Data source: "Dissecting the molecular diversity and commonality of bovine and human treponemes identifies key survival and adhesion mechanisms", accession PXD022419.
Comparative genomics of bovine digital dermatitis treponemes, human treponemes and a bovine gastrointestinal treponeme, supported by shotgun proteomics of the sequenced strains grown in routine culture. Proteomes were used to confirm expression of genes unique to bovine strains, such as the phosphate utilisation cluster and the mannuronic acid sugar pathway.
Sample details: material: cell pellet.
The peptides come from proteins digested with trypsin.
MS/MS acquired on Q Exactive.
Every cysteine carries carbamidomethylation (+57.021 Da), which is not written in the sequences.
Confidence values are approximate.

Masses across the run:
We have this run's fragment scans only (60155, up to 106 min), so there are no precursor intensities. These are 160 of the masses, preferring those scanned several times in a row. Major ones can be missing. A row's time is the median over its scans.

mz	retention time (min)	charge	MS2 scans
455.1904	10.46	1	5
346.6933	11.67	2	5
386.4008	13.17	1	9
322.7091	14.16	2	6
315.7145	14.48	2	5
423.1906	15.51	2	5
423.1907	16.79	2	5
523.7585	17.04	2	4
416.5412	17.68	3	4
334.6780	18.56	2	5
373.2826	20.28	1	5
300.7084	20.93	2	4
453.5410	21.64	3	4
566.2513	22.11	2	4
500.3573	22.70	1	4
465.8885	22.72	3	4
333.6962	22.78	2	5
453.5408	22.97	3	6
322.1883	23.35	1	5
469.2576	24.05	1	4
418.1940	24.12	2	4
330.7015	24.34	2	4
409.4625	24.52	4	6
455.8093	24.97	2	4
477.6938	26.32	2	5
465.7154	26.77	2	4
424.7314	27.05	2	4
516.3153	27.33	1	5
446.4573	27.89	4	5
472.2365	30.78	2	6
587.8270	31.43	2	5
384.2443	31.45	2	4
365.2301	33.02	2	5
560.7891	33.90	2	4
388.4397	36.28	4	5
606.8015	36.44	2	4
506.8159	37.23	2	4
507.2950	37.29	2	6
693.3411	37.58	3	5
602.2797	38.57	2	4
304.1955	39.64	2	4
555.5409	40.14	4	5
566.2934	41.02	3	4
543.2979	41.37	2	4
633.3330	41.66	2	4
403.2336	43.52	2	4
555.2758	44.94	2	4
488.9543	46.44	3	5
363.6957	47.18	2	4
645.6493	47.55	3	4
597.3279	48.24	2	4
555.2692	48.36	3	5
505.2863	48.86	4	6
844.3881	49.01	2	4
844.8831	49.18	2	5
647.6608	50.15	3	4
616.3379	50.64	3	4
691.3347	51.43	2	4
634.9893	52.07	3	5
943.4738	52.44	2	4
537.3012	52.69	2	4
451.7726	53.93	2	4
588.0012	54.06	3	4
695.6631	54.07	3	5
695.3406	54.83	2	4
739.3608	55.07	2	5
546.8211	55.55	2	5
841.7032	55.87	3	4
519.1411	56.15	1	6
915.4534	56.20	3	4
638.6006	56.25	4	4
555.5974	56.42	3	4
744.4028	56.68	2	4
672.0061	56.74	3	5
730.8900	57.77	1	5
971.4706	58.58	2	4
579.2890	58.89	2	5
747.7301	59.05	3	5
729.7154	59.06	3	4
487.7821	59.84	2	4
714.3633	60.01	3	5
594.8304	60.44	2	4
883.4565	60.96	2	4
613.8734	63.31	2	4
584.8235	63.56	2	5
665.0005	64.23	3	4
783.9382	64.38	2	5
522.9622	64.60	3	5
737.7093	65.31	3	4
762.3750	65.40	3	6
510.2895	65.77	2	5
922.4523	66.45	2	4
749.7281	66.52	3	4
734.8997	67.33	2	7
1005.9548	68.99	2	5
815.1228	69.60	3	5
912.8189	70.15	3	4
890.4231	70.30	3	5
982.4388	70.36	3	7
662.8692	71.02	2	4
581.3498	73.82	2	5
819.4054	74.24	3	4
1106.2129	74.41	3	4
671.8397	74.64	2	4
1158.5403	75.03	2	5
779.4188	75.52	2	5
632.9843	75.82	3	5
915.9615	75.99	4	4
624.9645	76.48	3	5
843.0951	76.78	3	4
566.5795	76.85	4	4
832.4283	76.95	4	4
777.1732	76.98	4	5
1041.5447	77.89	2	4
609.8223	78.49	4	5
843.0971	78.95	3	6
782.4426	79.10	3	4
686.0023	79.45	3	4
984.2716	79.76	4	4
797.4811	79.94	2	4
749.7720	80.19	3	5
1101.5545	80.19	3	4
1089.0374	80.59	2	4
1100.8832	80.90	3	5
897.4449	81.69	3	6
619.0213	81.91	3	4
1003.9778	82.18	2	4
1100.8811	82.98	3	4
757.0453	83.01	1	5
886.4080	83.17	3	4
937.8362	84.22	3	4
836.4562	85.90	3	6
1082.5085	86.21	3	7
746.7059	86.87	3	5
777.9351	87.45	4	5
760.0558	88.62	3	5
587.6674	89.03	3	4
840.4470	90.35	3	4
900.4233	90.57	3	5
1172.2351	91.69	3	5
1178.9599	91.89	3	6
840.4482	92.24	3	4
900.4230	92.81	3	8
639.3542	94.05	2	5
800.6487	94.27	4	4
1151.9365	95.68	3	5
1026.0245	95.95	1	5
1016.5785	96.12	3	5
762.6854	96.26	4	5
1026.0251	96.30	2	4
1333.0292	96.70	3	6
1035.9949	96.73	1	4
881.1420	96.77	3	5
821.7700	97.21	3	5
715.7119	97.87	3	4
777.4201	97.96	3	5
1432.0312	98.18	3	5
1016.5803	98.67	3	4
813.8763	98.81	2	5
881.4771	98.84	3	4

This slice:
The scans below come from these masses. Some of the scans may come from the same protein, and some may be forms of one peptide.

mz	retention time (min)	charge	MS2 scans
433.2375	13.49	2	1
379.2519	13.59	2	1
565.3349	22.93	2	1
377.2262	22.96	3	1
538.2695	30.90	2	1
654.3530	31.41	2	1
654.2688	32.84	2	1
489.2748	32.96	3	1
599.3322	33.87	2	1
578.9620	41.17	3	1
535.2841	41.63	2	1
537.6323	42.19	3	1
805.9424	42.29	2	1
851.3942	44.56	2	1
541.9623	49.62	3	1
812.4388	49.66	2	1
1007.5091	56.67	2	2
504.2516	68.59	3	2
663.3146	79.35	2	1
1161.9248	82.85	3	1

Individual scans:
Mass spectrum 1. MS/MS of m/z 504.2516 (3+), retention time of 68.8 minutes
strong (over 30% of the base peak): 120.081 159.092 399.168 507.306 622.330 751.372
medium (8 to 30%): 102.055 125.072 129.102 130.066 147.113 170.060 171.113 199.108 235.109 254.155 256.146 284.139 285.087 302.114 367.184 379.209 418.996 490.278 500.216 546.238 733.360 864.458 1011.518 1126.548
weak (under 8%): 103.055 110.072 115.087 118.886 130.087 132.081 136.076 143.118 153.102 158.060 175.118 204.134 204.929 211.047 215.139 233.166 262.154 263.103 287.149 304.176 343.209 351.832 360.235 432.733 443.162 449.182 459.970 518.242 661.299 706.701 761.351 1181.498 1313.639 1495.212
Fragment annotation: y1 +K at 147.113 | y2 +G at 204.134 | y3 +R at 360.235 | y4 +F at 507.306 | y4 2+ at 254.155 | y5 +D at 622.330 | y6 +E at 751.372 | y7 +L at 864.458 | y7 2+ at 432.733 | y8 +F at 1011.518 | y9 +D at 1126.548 | b2 +TP at 199.108 | b4 +WD at 500.216 | y1-H2O at 129.102 | y1-NH3 at 130.087 | y3-NH3 at 343.209 | y4-NH3 at 490.278 | y6-H2O at 733.360 | a2 at 171.113 | int DF-CO at 235.109 | int PW-CO at 256.146 | int DF at 263.103 | int PW at 284.139 | int WD at 302.114 | int FR at 304.176 | int PWD at 399.168 | int WDF at 449.182 | int PWDF at 546.238 | imm E at 102.055 | imm F at 120.081 | imm W at 159.092
Peptide matches:
#1 TPWDFLEDFRGK: 99%

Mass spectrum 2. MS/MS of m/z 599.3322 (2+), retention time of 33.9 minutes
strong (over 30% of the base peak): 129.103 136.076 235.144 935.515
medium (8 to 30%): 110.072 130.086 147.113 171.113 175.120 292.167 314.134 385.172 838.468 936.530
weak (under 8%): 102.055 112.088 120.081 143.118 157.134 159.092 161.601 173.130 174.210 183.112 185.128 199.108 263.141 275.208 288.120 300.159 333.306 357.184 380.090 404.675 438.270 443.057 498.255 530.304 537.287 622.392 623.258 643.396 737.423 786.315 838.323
Fragment annotation: y1 +K at 147.113 | y2 +K at 275.208 | y3 +Y at 438.270 | y5 +AL at 622.392 | y6 +D at 737.423 | y7 +T at 838.468 | y8 +P at 935.515 | b2 +VY at 263.141 | y1-H2O at 129.103 | y1-NH3 at 130.086 | a2 at 235.144 | int AL-CO at 157.134 | int PT-CO at 171.113 | int AL at 185.128 | int PT at 199.108 | int TDA at 288.120 | int YK at 292.167 | int PTD at 314.134 | int PTDA at 385.172 | int PTDAL at 498.255 | imm Y at 136.076
Peptide matches:
#1 VYPTDALYKK: 99%

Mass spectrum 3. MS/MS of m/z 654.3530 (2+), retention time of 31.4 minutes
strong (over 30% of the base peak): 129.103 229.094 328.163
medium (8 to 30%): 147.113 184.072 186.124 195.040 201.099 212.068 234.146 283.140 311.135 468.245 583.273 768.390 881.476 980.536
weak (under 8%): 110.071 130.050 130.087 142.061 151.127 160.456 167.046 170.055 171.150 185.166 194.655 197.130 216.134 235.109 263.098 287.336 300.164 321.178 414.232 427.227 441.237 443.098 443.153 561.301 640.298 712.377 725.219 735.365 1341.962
Fragment annotation: y1 +K at 147.113 | y2 +S at 234.146 | y3 +S at 321.178 | y4 +F at 468.245 | y5 +D at 583.273 | y7 +GK at 768.390 | y8 +L at 881.476 | y8 2+ at 441.237 | y9 +V at 980.536 | b2 +NN at 229.094 | b3 +V at 328.163 | b4 +V at 427.227 | y1-H2O at 129.103 | y1-NH3 at 130.087 | y2-H2O at 216.134 | b2-NH3 at 212.068 | b3-NH3 at 311.135 | a2 at 201.099 | a3 at 300.164 | int GK at 186.124 | int FS at 235.109 | int LGKD at 414.232
Peptide matches:
#1 NNVVLGKDFSSK: 99%

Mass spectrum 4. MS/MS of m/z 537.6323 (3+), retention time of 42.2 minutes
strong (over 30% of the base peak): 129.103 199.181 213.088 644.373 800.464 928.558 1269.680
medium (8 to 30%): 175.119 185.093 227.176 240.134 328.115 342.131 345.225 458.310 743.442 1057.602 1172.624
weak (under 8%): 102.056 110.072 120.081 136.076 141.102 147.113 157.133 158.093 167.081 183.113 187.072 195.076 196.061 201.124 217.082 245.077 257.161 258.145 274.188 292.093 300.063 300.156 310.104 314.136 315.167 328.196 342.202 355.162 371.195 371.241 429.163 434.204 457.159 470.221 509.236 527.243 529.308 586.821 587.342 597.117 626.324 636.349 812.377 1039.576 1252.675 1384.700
Fragment annotation: y1 +R at 175.119 | y2 +V at 274.188 | y3 +A at 345.225 | y4 +I at 458.310 | y6 +GE at 644.373 | y7 +V at 743.442 | y8 +G at 800.464 | y9 +K at 928.558 | y10 +E at 1057.602 | y10 2+ at 529.308 | y11 +D at 1172.624 | y11 2+ at 586.821 | y12 +P at 1269.680 | y13 +D at 1384.700 | b2 +IL at 227.176 | b3 +D at 342.202 | y1-NH3 at 158.093 | y2-NH3 at 257.161 | y3-NH3 at 328.196 | a2 at 199.181 | int DP-CO at 185.093 | int GE at 187.072 | int DP at 213.088 | int DE-CO at 217.082 | int EK-H2O at 240.134 | int DE at 245.077 | int EK at 258.145 | int GEI at 300.156 | int EKG at 315.167 | int DPD at 328.115 | int PDE at 342.131 | int GEIA at 371.195 | int DPDE at 457.159 | int PDEKG at 527.243 | imm E at 102.056
Peptide matches:
#1 ILDPDEKGVGEIAVR: 99%

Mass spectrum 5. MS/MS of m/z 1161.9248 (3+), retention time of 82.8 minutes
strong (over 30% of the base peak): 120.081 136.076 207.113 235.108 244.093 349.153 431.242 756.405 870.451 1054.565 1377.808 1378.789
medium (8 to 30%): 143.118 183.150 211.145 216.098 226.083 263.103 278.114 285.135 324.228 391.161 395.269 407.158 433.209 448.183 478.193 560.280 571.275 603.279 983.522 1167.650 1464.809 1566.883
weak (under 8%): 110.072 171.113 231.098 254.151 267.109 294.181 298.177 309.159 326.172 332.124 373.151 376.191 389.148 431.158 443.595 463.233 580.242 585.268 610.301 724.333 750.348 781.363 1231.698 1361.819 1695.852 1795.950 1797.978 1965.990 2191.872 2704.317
Fragment annotation: y2 +FK at 294.181 | y3 +H at 431.242 | y4 +E at 560.280 | y6 +PV at 756.405 | y7 +N at 870.451 | y8 +L at 983.522 | y9 +A at 1054.565 | y10 +I at 1167.650 | y12 +PI at 1377.808 | y13 +S at 1464.809 | y16 +TET at 1795.950 | b2 +AY at 235.108 | b3 +N at 349.153 | b4 +E at 478.193 | b3-NH3 at 332.124 | a2 at 207.113 | int GI-CO at 143.118 | int GI at 171.113 | int PI-CO at 183.150 | int PI at 211.145 | int NE-CO at 216.098 | int NE-H2O at 226.083 | int TE at 231.098 | int NE at 244.093 | int DF at 263.103 | int EH at 267.109 | int YN at 278.114 | int HF at 285.135 | int SPI at 298.177 | int PII at 324.228 | int PVE at 326.172 | int NEF-H2O at 373.151 | int YNE-H2O at 389.148 | int NEF at 391.161 | int YNE at 407.158 | int FGID at 433.209 | int NEFG at 448.183 | int PVEH at 463.233 | int PVEHF at 610.301 | imm H at 110.072 | imm F at 120.081 | imm Y at 136.076
Peptide matches:
#1 AYNEFGIDFIQGYGLTETSPIIALNPVEHFK: 90%

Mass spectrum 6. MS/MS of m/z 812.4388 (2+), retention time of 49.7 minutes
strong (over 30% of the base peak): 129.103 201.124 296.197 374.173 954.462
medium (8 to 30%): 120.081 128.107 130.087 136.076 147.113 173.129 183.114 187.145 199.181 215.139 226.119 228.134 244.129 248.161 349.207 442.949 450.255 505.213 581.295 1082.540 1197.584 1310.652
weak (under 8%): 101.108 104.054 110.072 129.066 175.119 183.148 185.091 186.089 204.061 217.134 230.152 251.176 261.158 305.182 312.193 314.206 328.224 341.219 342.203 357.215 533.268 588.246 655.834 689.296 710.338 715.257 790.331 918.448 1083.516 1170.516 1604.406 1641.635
Fragment annotation: y1 +K at 147.113 | y2 +T at 248.161 | y3 +T at 349.207 | y4 +T at 450.255 | y5 +M at 581.295 | y6 +E at 710.338 | y8 +PF at 954.462 | y9 +K at 1082.540 | y10 +D at 1197.584 | y11 +L at 1310.652 | y11 2+ at 655.834 | b2 +VT at 201.124 | b3 +I at 314.206 | y1-H2O at 129.103 | y1-NH3 at 130.087 | y2-H2O at 230.152 | y9-NH3 2+ at 533.268 | b2-H2O at 183.114 | b3-H2O at 296.197 | a2 at 173.129 | int TI-CO at 187.145 | int TI at 215.139 | int DK at 244.129 | int TIL at 328.224 | int ILD at 342.203 | int LDK at 357.215 | int PFE at 374.173 | int PFEM at 505.213 | imm K at 101.108 | imm M at 104.054 | imm F at 120.081
Peptide matches:
#1 VTILDKPFEMTTTK: 99%

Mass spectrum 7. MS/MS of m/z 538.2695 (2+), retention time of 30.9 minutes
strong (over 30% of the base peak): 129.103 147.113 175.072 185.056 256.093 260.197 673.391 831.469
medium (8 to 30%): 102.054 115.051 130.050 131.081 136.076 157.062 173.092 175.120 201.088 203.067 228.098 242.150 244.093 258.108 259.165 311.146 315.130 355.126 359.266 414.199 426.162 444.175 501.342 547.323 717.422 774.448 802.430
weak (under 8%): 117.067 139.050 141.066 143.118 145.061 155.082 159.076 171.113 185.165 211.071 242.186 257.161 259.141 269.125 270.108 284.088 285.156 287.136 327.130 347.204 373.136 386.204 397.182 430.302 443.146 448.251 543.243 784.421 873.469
Fragment annotation: y1 +K at 147.113 | y2 +L at 260.197 | y3 +V at 359.266 | y4 +A at 430.302 | y5 +A at 501.342 | y7 +GD at 673.391 | y8 +E at 802.430 | y9 +A at 873.469 | b2 +DS at 203.067 | y1-H2O at 129.103 | y2-H2O at 242.186 | y8-H2O at 784.421 | b2-H2O at 185.056 | b3-H2O at 256.093 | a2 at 175.072 | int AAV at 242.150 | int GDA at 244.093 | int AEG at 258.108 | int GDAA at 315.130 | int AEGD at 373.136 | imm E at 102.054
Peptide matches:
#1 DSAEGDAAVLK: 99%
Likely interfering peptide: SGVGGGIVTATR (2+), giving b2 at 145.061 | y1 at 175.120 | y3 at 347.204 | y4 at 448.251 | y5 at 547.323 | y7 at 717.422 | y8 at 774.448 | y9 at 831.469

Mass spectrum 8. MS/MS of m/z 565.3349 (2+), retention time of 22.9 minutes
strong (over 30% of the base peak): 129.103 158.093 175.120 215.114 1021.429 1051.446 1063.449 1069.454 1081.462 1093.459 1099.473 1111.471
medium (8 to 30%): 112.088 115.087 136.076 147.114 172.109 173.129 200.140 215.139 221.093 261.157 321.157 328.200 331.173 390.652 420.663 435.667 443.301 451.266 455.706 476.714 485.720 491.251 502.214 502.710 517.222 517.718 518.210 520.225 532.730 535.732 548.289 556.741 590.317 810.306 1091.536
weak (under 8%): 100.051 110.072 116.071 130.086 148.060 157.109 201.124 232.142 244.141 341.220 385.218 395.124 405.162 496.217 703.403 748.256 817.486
Fragment annotation: y1 +K at 147.114 | y3 +GG at 261.157 | y5 +TE at 491.251 | y6 +V at 590.317 | y7 +I at 703.403 | b2 +AK at 200.140 | y1-H2O at 129.103 | y1-NH3 at 130.086
Peptide matches:
#1 AKNLIVTEGGK: 90%

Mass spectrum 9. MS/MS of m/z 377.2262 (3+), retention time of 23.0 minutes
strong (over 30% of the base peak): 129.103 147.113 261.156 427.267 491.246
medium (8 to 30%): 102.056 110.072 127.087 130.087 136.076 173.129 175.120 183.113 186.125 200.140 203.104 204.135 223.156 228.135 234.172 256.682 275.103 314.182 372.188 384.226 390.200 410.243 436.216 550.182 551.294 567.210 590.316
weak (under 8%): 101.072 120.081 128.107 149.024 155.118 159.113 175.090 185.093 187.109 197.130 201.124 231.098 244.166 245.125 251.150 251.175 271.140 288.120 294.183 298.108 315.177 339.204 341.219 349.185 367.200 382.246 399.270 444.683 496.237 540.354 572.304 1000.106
The same neutral mass as scan 8, at another charge and at about the same time. Recurring here: scan 8's b2, y1, y3, y5 and y6.
Fragment annotation: y1 +K at 147.113 | y2 +G at 204.135 | y3 +G at 261.156 | y4 +E at 390.200 | y5 +T at 491.246 | y6 +V at 590.316 | b2 +AK at 200.140 | b3 +N at 314.182 | b4 +L at 427.267 | b5 +I at 540.354 | y1-H2O at 129.103 | y1-NH3 at 130.087 | y2-H2O at 186.125 | y2-NH3 at 187.109 | y4-H2O at 372.188 | y6-H2O at 572.304 | b2-NH3 at 183.113 | b4-NH3 at 410.243 | a4 at 399.270 | int VT-CO at 173.129 | int VT at 201.124 | int TE-CO at 203.104 | int NL at 228.135 | int TE at 231.098 | int TEG at 288.120 | int NLI at 341.219 | imm E at 102.056
Peptide matches:
#1 AKNLIVTEGGK: 99%

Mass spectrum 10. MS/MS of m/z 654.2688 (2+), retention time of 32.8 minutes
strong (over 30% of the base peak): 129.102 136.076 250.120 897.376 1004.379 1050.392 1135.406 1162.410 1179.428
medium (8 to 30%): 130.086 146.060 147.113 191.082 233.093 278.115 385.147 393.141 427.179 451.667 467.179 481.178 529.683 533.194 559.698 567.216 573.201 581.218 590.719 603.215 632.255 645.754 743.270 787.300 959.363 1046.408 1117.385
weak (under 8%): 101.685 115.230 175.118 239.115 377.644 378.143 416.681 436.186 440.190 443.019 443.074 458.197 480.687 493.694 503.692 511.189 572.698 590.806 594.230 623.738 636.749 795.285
Fragment annotation: no ion series assigned
Peptide matches: no peptide assigned

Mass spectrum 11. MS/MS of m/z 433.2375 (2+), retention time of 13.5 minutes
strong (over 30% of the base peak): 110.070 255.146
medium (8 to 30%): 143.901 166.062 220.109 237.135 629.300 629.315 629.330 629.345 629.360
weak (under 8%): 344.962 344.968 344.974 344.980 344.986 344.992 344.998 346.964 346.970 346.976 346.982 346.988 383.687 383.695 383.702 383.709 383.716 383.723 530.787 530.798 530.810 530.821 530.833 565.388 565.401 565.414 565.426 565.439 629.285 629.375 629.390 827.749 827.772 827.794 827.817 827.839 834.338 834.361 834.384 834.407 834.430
Fragment annotation: y6 at 629.330 | y7 2+ +H at 383.702 | b2 +VH at 237.135 | y2-NH3 at 255.146 | imm H at 110.070
Peptide matches:
#1 VHSGNVPR: 85%
#2 another sequence or form: 15%

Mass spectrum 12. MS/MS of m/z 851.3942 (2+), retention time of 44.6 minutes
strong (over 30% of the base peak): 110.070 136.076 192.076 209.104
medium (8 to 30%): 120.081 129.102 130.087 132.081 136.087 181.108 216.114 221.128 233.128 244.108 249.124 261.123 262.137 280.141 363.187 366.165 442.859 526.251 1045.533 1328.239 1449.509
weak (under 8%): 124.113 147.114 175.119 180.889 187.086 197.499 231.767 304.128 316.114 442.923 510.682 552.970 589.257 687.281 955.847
Fragment annotation: y1 +K at 147.114 | y2 +D at 262.137 | y3 +T at 363.187 | y4 +Y at 526.251 | b2 +AH at 209.104 | b3 +A at 280.141 | b6 +DEY at 687.281 | y1-H2O at 129.102 | y1-NH3 at 130.087 | a2 at 181.108 | int ADE at 316.114 | imm H at 110.070 | imm Y at 136.076
Peptide matches:
#1 AHADEYVYNLYTDK: 99%

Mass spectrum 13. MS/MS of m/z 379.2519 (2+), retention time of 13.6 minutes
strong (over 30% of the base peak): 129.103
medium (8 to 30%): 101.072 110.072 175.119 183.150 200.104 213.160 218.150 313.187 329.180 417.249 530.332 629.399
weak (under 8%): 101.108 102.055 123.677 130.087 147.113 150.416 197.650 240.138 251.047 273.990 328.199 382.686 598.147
Fragment annotation: y1 +K at 147.113 | y2 +A at 218.150 | y4 +AQ at 417.249 | y5 +L at 530.332 | y6 +V at 629.399 | y1-H2O at 129.103 | y1-NH3 at 130.087 | y3-H2O at 328.199 | y3-NH3 at 329.180 | a1 at 101.108 | int LAQ at 313.187 | imm Q at 101.072
Peptide matches:
#1 KVLAQAK: 99%

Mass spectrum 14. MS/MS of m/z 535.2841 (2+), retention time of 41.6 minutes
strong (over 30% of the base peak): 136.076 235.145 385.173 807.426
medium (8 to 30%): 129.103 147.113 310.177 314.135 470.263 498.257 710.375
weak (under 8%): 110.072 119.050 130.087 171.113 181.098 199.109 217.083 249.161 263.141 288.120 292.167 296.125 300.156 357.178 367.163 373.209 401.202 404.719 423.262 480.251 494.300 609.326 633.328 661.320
Against scan 2, this peptide measures about 128.10 Da lighter. Shared peaks include scan 2's b2 and y1. Moved by the same mass: that scan's y3 to 310.177 (y2 here), y5 to 494.300 (y4 here), y6 to 609.326 (y5 here), y7 to 710.375 (y6 here), y8 to 807.426 (y7 here).
Fragment annotation: y1 +K at 147.113 | y2 +Y at 310.177 | y3 +L at 423.262 | y4 +A at 494.300 | y5 +D at 609.326 | y6 +T at 710.375 | y7 +P at 807.426 | b2 +VY at 263.141 | y1-H2O at 129.103 | y1-NH3 at 130.087 | y2-H2O at 292.167 | a2 at 235.145 | int PT-CO at 171.113 | int PT-H2O at 181.098 | int PT at 199.109 | int TD at 217.083 | int TDA at 288.120 | int PTD-H2O at 296.125 | int DAL at 300.156 | int PTD at 314.135 | int PTDA at 385.173 | int TDAL at 401.202 | int PTDAL at 498.257 | int PTDALY at 661.320 | imm Y at 136.076
Peptide matches:
#1 VYPTDALYK: 99%

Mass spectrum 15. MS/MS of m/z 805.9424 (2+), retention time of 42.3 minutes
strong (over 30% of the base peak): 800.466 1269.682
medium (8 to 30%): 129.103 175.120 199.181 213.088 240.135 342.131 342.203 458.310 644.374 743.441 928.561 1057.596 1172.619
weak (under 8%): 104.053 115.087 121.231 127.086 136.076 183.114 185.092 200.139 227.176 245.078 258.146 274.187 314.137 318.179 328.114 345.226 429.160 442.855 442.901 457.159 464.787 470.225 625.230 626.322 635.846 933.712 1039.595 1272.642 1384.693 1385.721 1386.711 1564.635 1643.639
Same neutral mass as scan 4, in a different charge state and at about the same time. Recurring here: that scan's y6, y7, y8, y9, y10, y11, y12 and y13.
Fragment annotation: y1 +R at 175.120 | y2 +V at 274.187 | y3 +A at 345.226 | y4 +I at 458.310 | y6 +GE at 644.374 | y7 +V at 743.441 | y8 +G at 800.466 | y9 +K at 928.561 | y9 2+ at 464.787 | y10 +E at 1057.596 | y11 +D at 1172.619 | y12 +P at 1269.682 | y13 +D at 1384.693 | b2 +IL at 227.176 | b3 +D at 342.203 | y10-H2O at 1039.595 | a2 at 199.181 | int DP-CO at 185.092 | int DP at 213.088 | int EK-H2O at 240.135 | int DE at 245.078 | int EK at 258.146 | int DPD at 328.114 | int PDE at 342.131 | int DPDE at 457.159 | int PDEK at 470.225
Peptide matches:
#1 ILDPDEKGVGEIAVR: 99%

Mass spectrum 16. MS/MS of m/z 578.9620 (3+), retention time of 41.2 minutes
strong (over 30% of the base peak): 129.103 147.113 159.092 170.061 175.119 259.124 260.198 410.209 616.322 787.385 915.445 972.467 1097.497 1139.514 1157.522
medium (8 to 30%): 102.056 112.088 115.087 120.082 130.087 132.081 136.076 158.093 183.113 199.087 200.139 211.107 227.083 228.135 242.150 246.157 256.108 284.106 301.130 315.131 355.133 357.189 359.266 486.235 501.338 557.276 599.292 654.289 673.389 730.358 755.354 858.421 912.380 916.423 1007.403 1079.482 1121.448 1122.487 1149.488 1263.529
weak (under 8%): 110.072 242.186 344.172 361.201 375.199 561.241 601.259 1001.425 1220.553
Relative to scan 7, the neutral mass is about 659.34 Da heavier. The peaks in common include that scan's y1, y2, y3, y5 and y7.
Fragment annotation: y1 +K at 147.113 | y2 +L at 260.198 | y3 +V at 359.266 | y5 +AA at 501.338 | y7 +GD at 673.389 | y12 2+ at 616.322 | b2 +LN at 228.135 | b3 +F at 375.199 | y1-H2O at 129.103 | y1-NH3 at 130.087 | y2-H2O at 242.186 | b2-NH3 at 211.107 | b3-H2O at 357.189 | b4-H2O at 486.235 | b8-NH3 at 916.423 | a2 at 200.139 | int AAV at 242.150 | int GDAA at 315.131 | imm E at 102.056 | imm R-NH3 at 112.088 | imm F at 120.082
Peptide matches:
#1 LNFERDSAEGDAAVLK: 99%
Likely interfering peptide: WGGAGNPSAWR (2+), giving y1 at 175.119 | b3 at 301.130 | y2 at 361.201 | y7 at 787.385 | y8 at 858.421 | y9 at 915.445 | y10 at 972.467

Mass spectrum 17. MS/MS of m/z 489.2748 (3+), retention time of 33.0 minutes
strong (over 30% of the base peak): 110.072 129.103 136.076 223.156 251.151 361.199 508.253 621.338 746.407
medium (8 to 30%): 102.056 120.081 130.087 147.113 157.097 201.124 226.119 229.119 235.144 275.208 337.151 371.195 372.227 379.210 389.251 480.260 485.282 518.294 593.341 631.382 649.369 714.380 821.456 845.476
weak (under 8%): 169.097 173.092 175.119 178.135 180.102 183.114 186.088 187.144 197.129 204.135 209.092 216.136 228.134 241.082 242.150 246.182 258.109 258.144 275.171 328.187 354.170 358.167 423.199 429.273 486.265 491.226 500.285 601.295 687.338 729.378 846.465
Fragment annotation: y1 +K at 147.113 | y2 +K at 275.208 | y3 +N at 389.251 | y4 +E at 518.294 | y5 +L at 631.382 | y6 +D at 746.407 | y7 +V at 845.476 | b2 +HI at 251.151 | b3 +Q at 379.210 | b4 +E at 508.253 | b5 +I at 621.338 | y1-H2O at 129.103 | y1-NH3 at 130.087 | y3-NH3 at 372.227 | y4-H2O at 500.285 | y6-NH3 at 729.378 | b3-H2O at 361.199 | b4-NH3 at 491.226 | a2 at 223.156 | a4 at 480.260 | a5 at 593.341 | int DL-CO at 201.124 | int DL at 229.119 | int IQ at 242.150 | int QE at 258.109 | int IVD at 328.187 | int IQE at 371.195 | imm E at 102.056 | imm H at 110.072
Peptide matches:
#1 HIQEIVDLENKK: 99%
Likely interfering peptide: YVLDNPAGK (2+), giving y2 at 204.135 | y3 at 275.171 | y5 at 486.265 | y6 at 601.295 | y7 at 714.380

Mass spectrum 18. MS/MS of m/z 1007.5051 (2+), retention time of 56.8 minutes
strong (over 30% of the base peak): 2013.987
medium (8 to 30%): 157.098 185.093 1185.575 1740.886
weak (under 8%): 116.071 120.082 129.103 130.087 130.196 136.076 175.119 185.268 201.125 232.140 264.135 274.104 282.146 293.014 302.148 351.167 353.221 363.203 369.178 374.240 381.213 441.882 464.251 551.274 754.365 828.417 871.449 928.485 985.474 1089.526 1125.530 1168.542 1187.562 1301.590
Fragment annotation: y1 +R at 175.119 | y2 +G at 232.140 | y8 at 928.485 | y11 +DEE at 1301.590 | y15 at 1740.886 | b3 +TGD at 274.104 | b8 at 828.417 | y3-NH3 at 302.148 | b4-H2O at 369.178 | precursor at 2013.987 | imm Y at 136.076
Peptide matches:
#1 TGDIGRLDEEGYLYLSGR: 90%

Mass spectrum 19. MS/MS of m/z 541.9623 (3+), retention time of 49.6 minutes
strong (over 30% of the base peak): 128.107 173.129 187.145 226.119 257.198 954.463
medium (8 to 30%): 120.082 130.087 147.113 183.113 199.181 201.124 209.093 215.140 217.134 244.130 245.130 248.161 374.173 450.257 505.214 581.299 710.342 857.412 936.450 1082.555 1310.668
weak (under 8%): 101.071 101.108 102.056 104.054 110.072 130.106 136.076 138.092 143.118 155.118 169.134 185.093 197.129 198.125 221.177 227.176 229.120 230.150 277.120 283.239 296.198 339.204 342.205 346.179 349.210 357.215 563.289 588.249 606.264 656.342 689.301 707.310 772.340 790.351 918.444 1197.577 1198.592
The same neutral mass as scan 6, at another charge and at about the same time. Recurring here: that scan's y3, y4, y5, y6, y8, y9, y10 and y11.
Fragment annotation: y1 +K at 147.113 | y2 +T at 248.161 | y3 +T at 349.210 | y4 +T at 450.257 | y5 +M at 581.299 | y6 +E at 710.342 | y7 +F at 857.412 | y8 +P at 954.463 | y9 +K at 1082.555 | y10 +D at 1197.577 | y11 +L at 1310.668 | b2 +VT at 201.124 | y1-NH3 at 130.087 | y2-H2O at 230.150 | y5-H2O at 563.289 | y8-H2O at 936.450 | b2-H2O at 183.113 | b3-H2O at 296.198 | a2 at 173.129 | int TI-CO at 187.145 | int TI-H2O at 197.129 | int IL-CO at 199.181 | int TI at 215.140 | int PF-CO at 217.134 | int IL at 227.176 | int LD at 229.120 | int DK at 244.130 | int PF at 245.130 | int FE at 277.120 | int ILD at 342.205 | int LDK at 357.215 | int PFE at 374.173 | int PFEM at 505.214 | int PFEMT at 606.264 | int PFEMTT at 707.310 | imm K at 101.108 | imm E at 102.056 | imm M at 104.054 | imm F at 120.082
Peptide matches:
#1 VTILDKPFEMTTTK: 99%

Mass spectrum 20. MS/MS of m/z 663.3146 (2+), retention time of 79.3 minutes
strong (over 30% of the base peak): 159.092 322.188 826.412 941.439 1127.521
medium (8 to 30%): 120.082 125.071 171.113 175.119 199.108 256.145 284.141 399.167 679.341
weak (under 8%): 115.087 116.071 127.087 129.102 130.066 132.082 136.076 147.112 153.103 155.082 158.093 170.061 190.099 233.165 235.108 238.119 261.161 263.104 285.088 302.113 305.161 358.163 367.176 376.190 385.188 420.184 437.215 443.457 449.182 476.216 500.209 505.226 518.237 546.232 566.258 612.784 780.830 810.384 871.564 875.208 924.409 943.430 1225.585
Against scan 1, this peptide measures about 185.12 Da lighter. Recurring here: scan 1's b2. Moved by the same mass: scan 1's y3 to 175.119 (y1 here), y4 to 322.188 (y2 here), y5 to 437.215 (y3 here), y6 to 566.258 (y4 here), y7 to 679.341 (y5 here).
Fragment annotation: y1 +R at 175.119 | y2 +F at 322.188 | y3 +D at 437.215 | y4 +E at 566.258 | y5 +L at 679.341 | y6 +F at 826.412 | y7 +D at 941.439 | y8 +W at 1127.521 | y9 2+ +P at 612.784 | b2 +TP at 199.108 | b3 +W at 385.188 | y1-NH3 at 158.093 | y2-NH3 at 305.161 | y3-NH3 at 420.184 | y7-NH3 at 924.409 | b3-H2O at 367.176 | a2 at 171.113 | int FL-CO at 233.165 | int DF-CO at 235.108 | int PW-CO at 256.145 | int FL at 261.161 | int DF at 263.104 | int PW at 284.141 | int WD at 302.113 | int LED at 358.163 | int DFL at 376.190 | int PWD at 399.167 | int WDF at 449.182 | int PWDF at 546.232 | imm F at 120.082 | imm W at 159.092
Peptide matches:
#1 TPWDFLEDFR: 99%

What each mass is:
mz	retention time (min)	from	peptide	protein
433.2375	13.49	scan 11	VHSGNVPR	Undecaprenyl/decaprenyl-phosphate alpha-N-acetylglucosaminyl 1-phosphate transferase (A0AAE6M6S7)
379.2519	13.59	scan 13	KVLAQAK	AMP-binding enzyme (A0A0B7GU23)
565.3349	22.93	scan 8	AKNLIVTEGGK	AMP-binding enzyme (A0A0B7GU23)
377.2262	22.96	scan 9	AKNLIVTEGGK	AMP-binding enzyme (A0A0B7GU23)
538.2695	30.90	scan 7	DSAEGDAAVLK	AMP-binding enzyme (A0A0B7GU23)
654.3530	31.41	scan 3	NNVVLGKDFSSK	AMP-binding enzyme (A0A0B7GU23)
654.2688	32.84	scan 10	unknown	-
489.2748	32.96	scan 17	HIQEIVDLENKK	AMP-binding enzyme (A0A0B7GU23)
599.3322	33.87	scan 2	VYPTDALYKK	AMP-binding enzyme (A0A0B7GU23)
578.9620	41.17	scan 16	LNFERDSAEGDAAVLK	AMP-binding enzyme (A0A0B7GU23)
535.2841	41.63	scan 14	VYPTDALYK	AMP-binding enzyme (A0A0B7GU23)
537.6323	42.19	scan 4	ILDPDEKGVGEIAVR	AMP-binding enzyme (A0A0B7GU23)
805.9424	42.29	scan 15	ILDPDEKGVGEIAVR	AMP-binding enzyme (A0A0B7GU23)
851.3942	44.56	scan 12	AHADEYVYNLYTDK	AMP-binding enzyme (A0A0B7GU23)
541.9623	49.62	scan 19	VTILDKPFEMTTTK	AMP-binding enzyme (A0A0B7GU23)
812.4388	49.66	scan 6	VTILDKPFEMTTTK	AMP-binding enzyme (A0A0B7GU23)
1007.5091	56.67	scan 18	TGDIGRLDEEGYLYLSGR	AMP-binding enzyme (A0A0B7GU23)
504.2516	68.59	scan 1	TPWDFLEDFRGK	AMP-binding enzyme (A0A0B7GU23)
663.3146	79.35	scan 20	TPWDFLEDFR	AMP-binding enzyme (A0A0B7GU23)
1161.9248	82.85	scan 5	AYNEFGIDFIQGYGLTETSPIIALNPVEHFK	AMP-binding enzyme (A0A0B7GU23)

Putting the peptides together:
- Scans 1, 2, 3, 4, 5, 6, 7, 8, 9, 12, 13, 14, 15, 16, 17, 18, 19 and 20: 15 peptides of AMP-binding enzyme (TPHV1_30059, A0A0B7GU23, Treponema phagedenis). These scans cover residues 5-16, 139-150, 157-170, 327-333, 354-384, 400-414, 441-469, 510-547 and 557-570 of its 575 residues.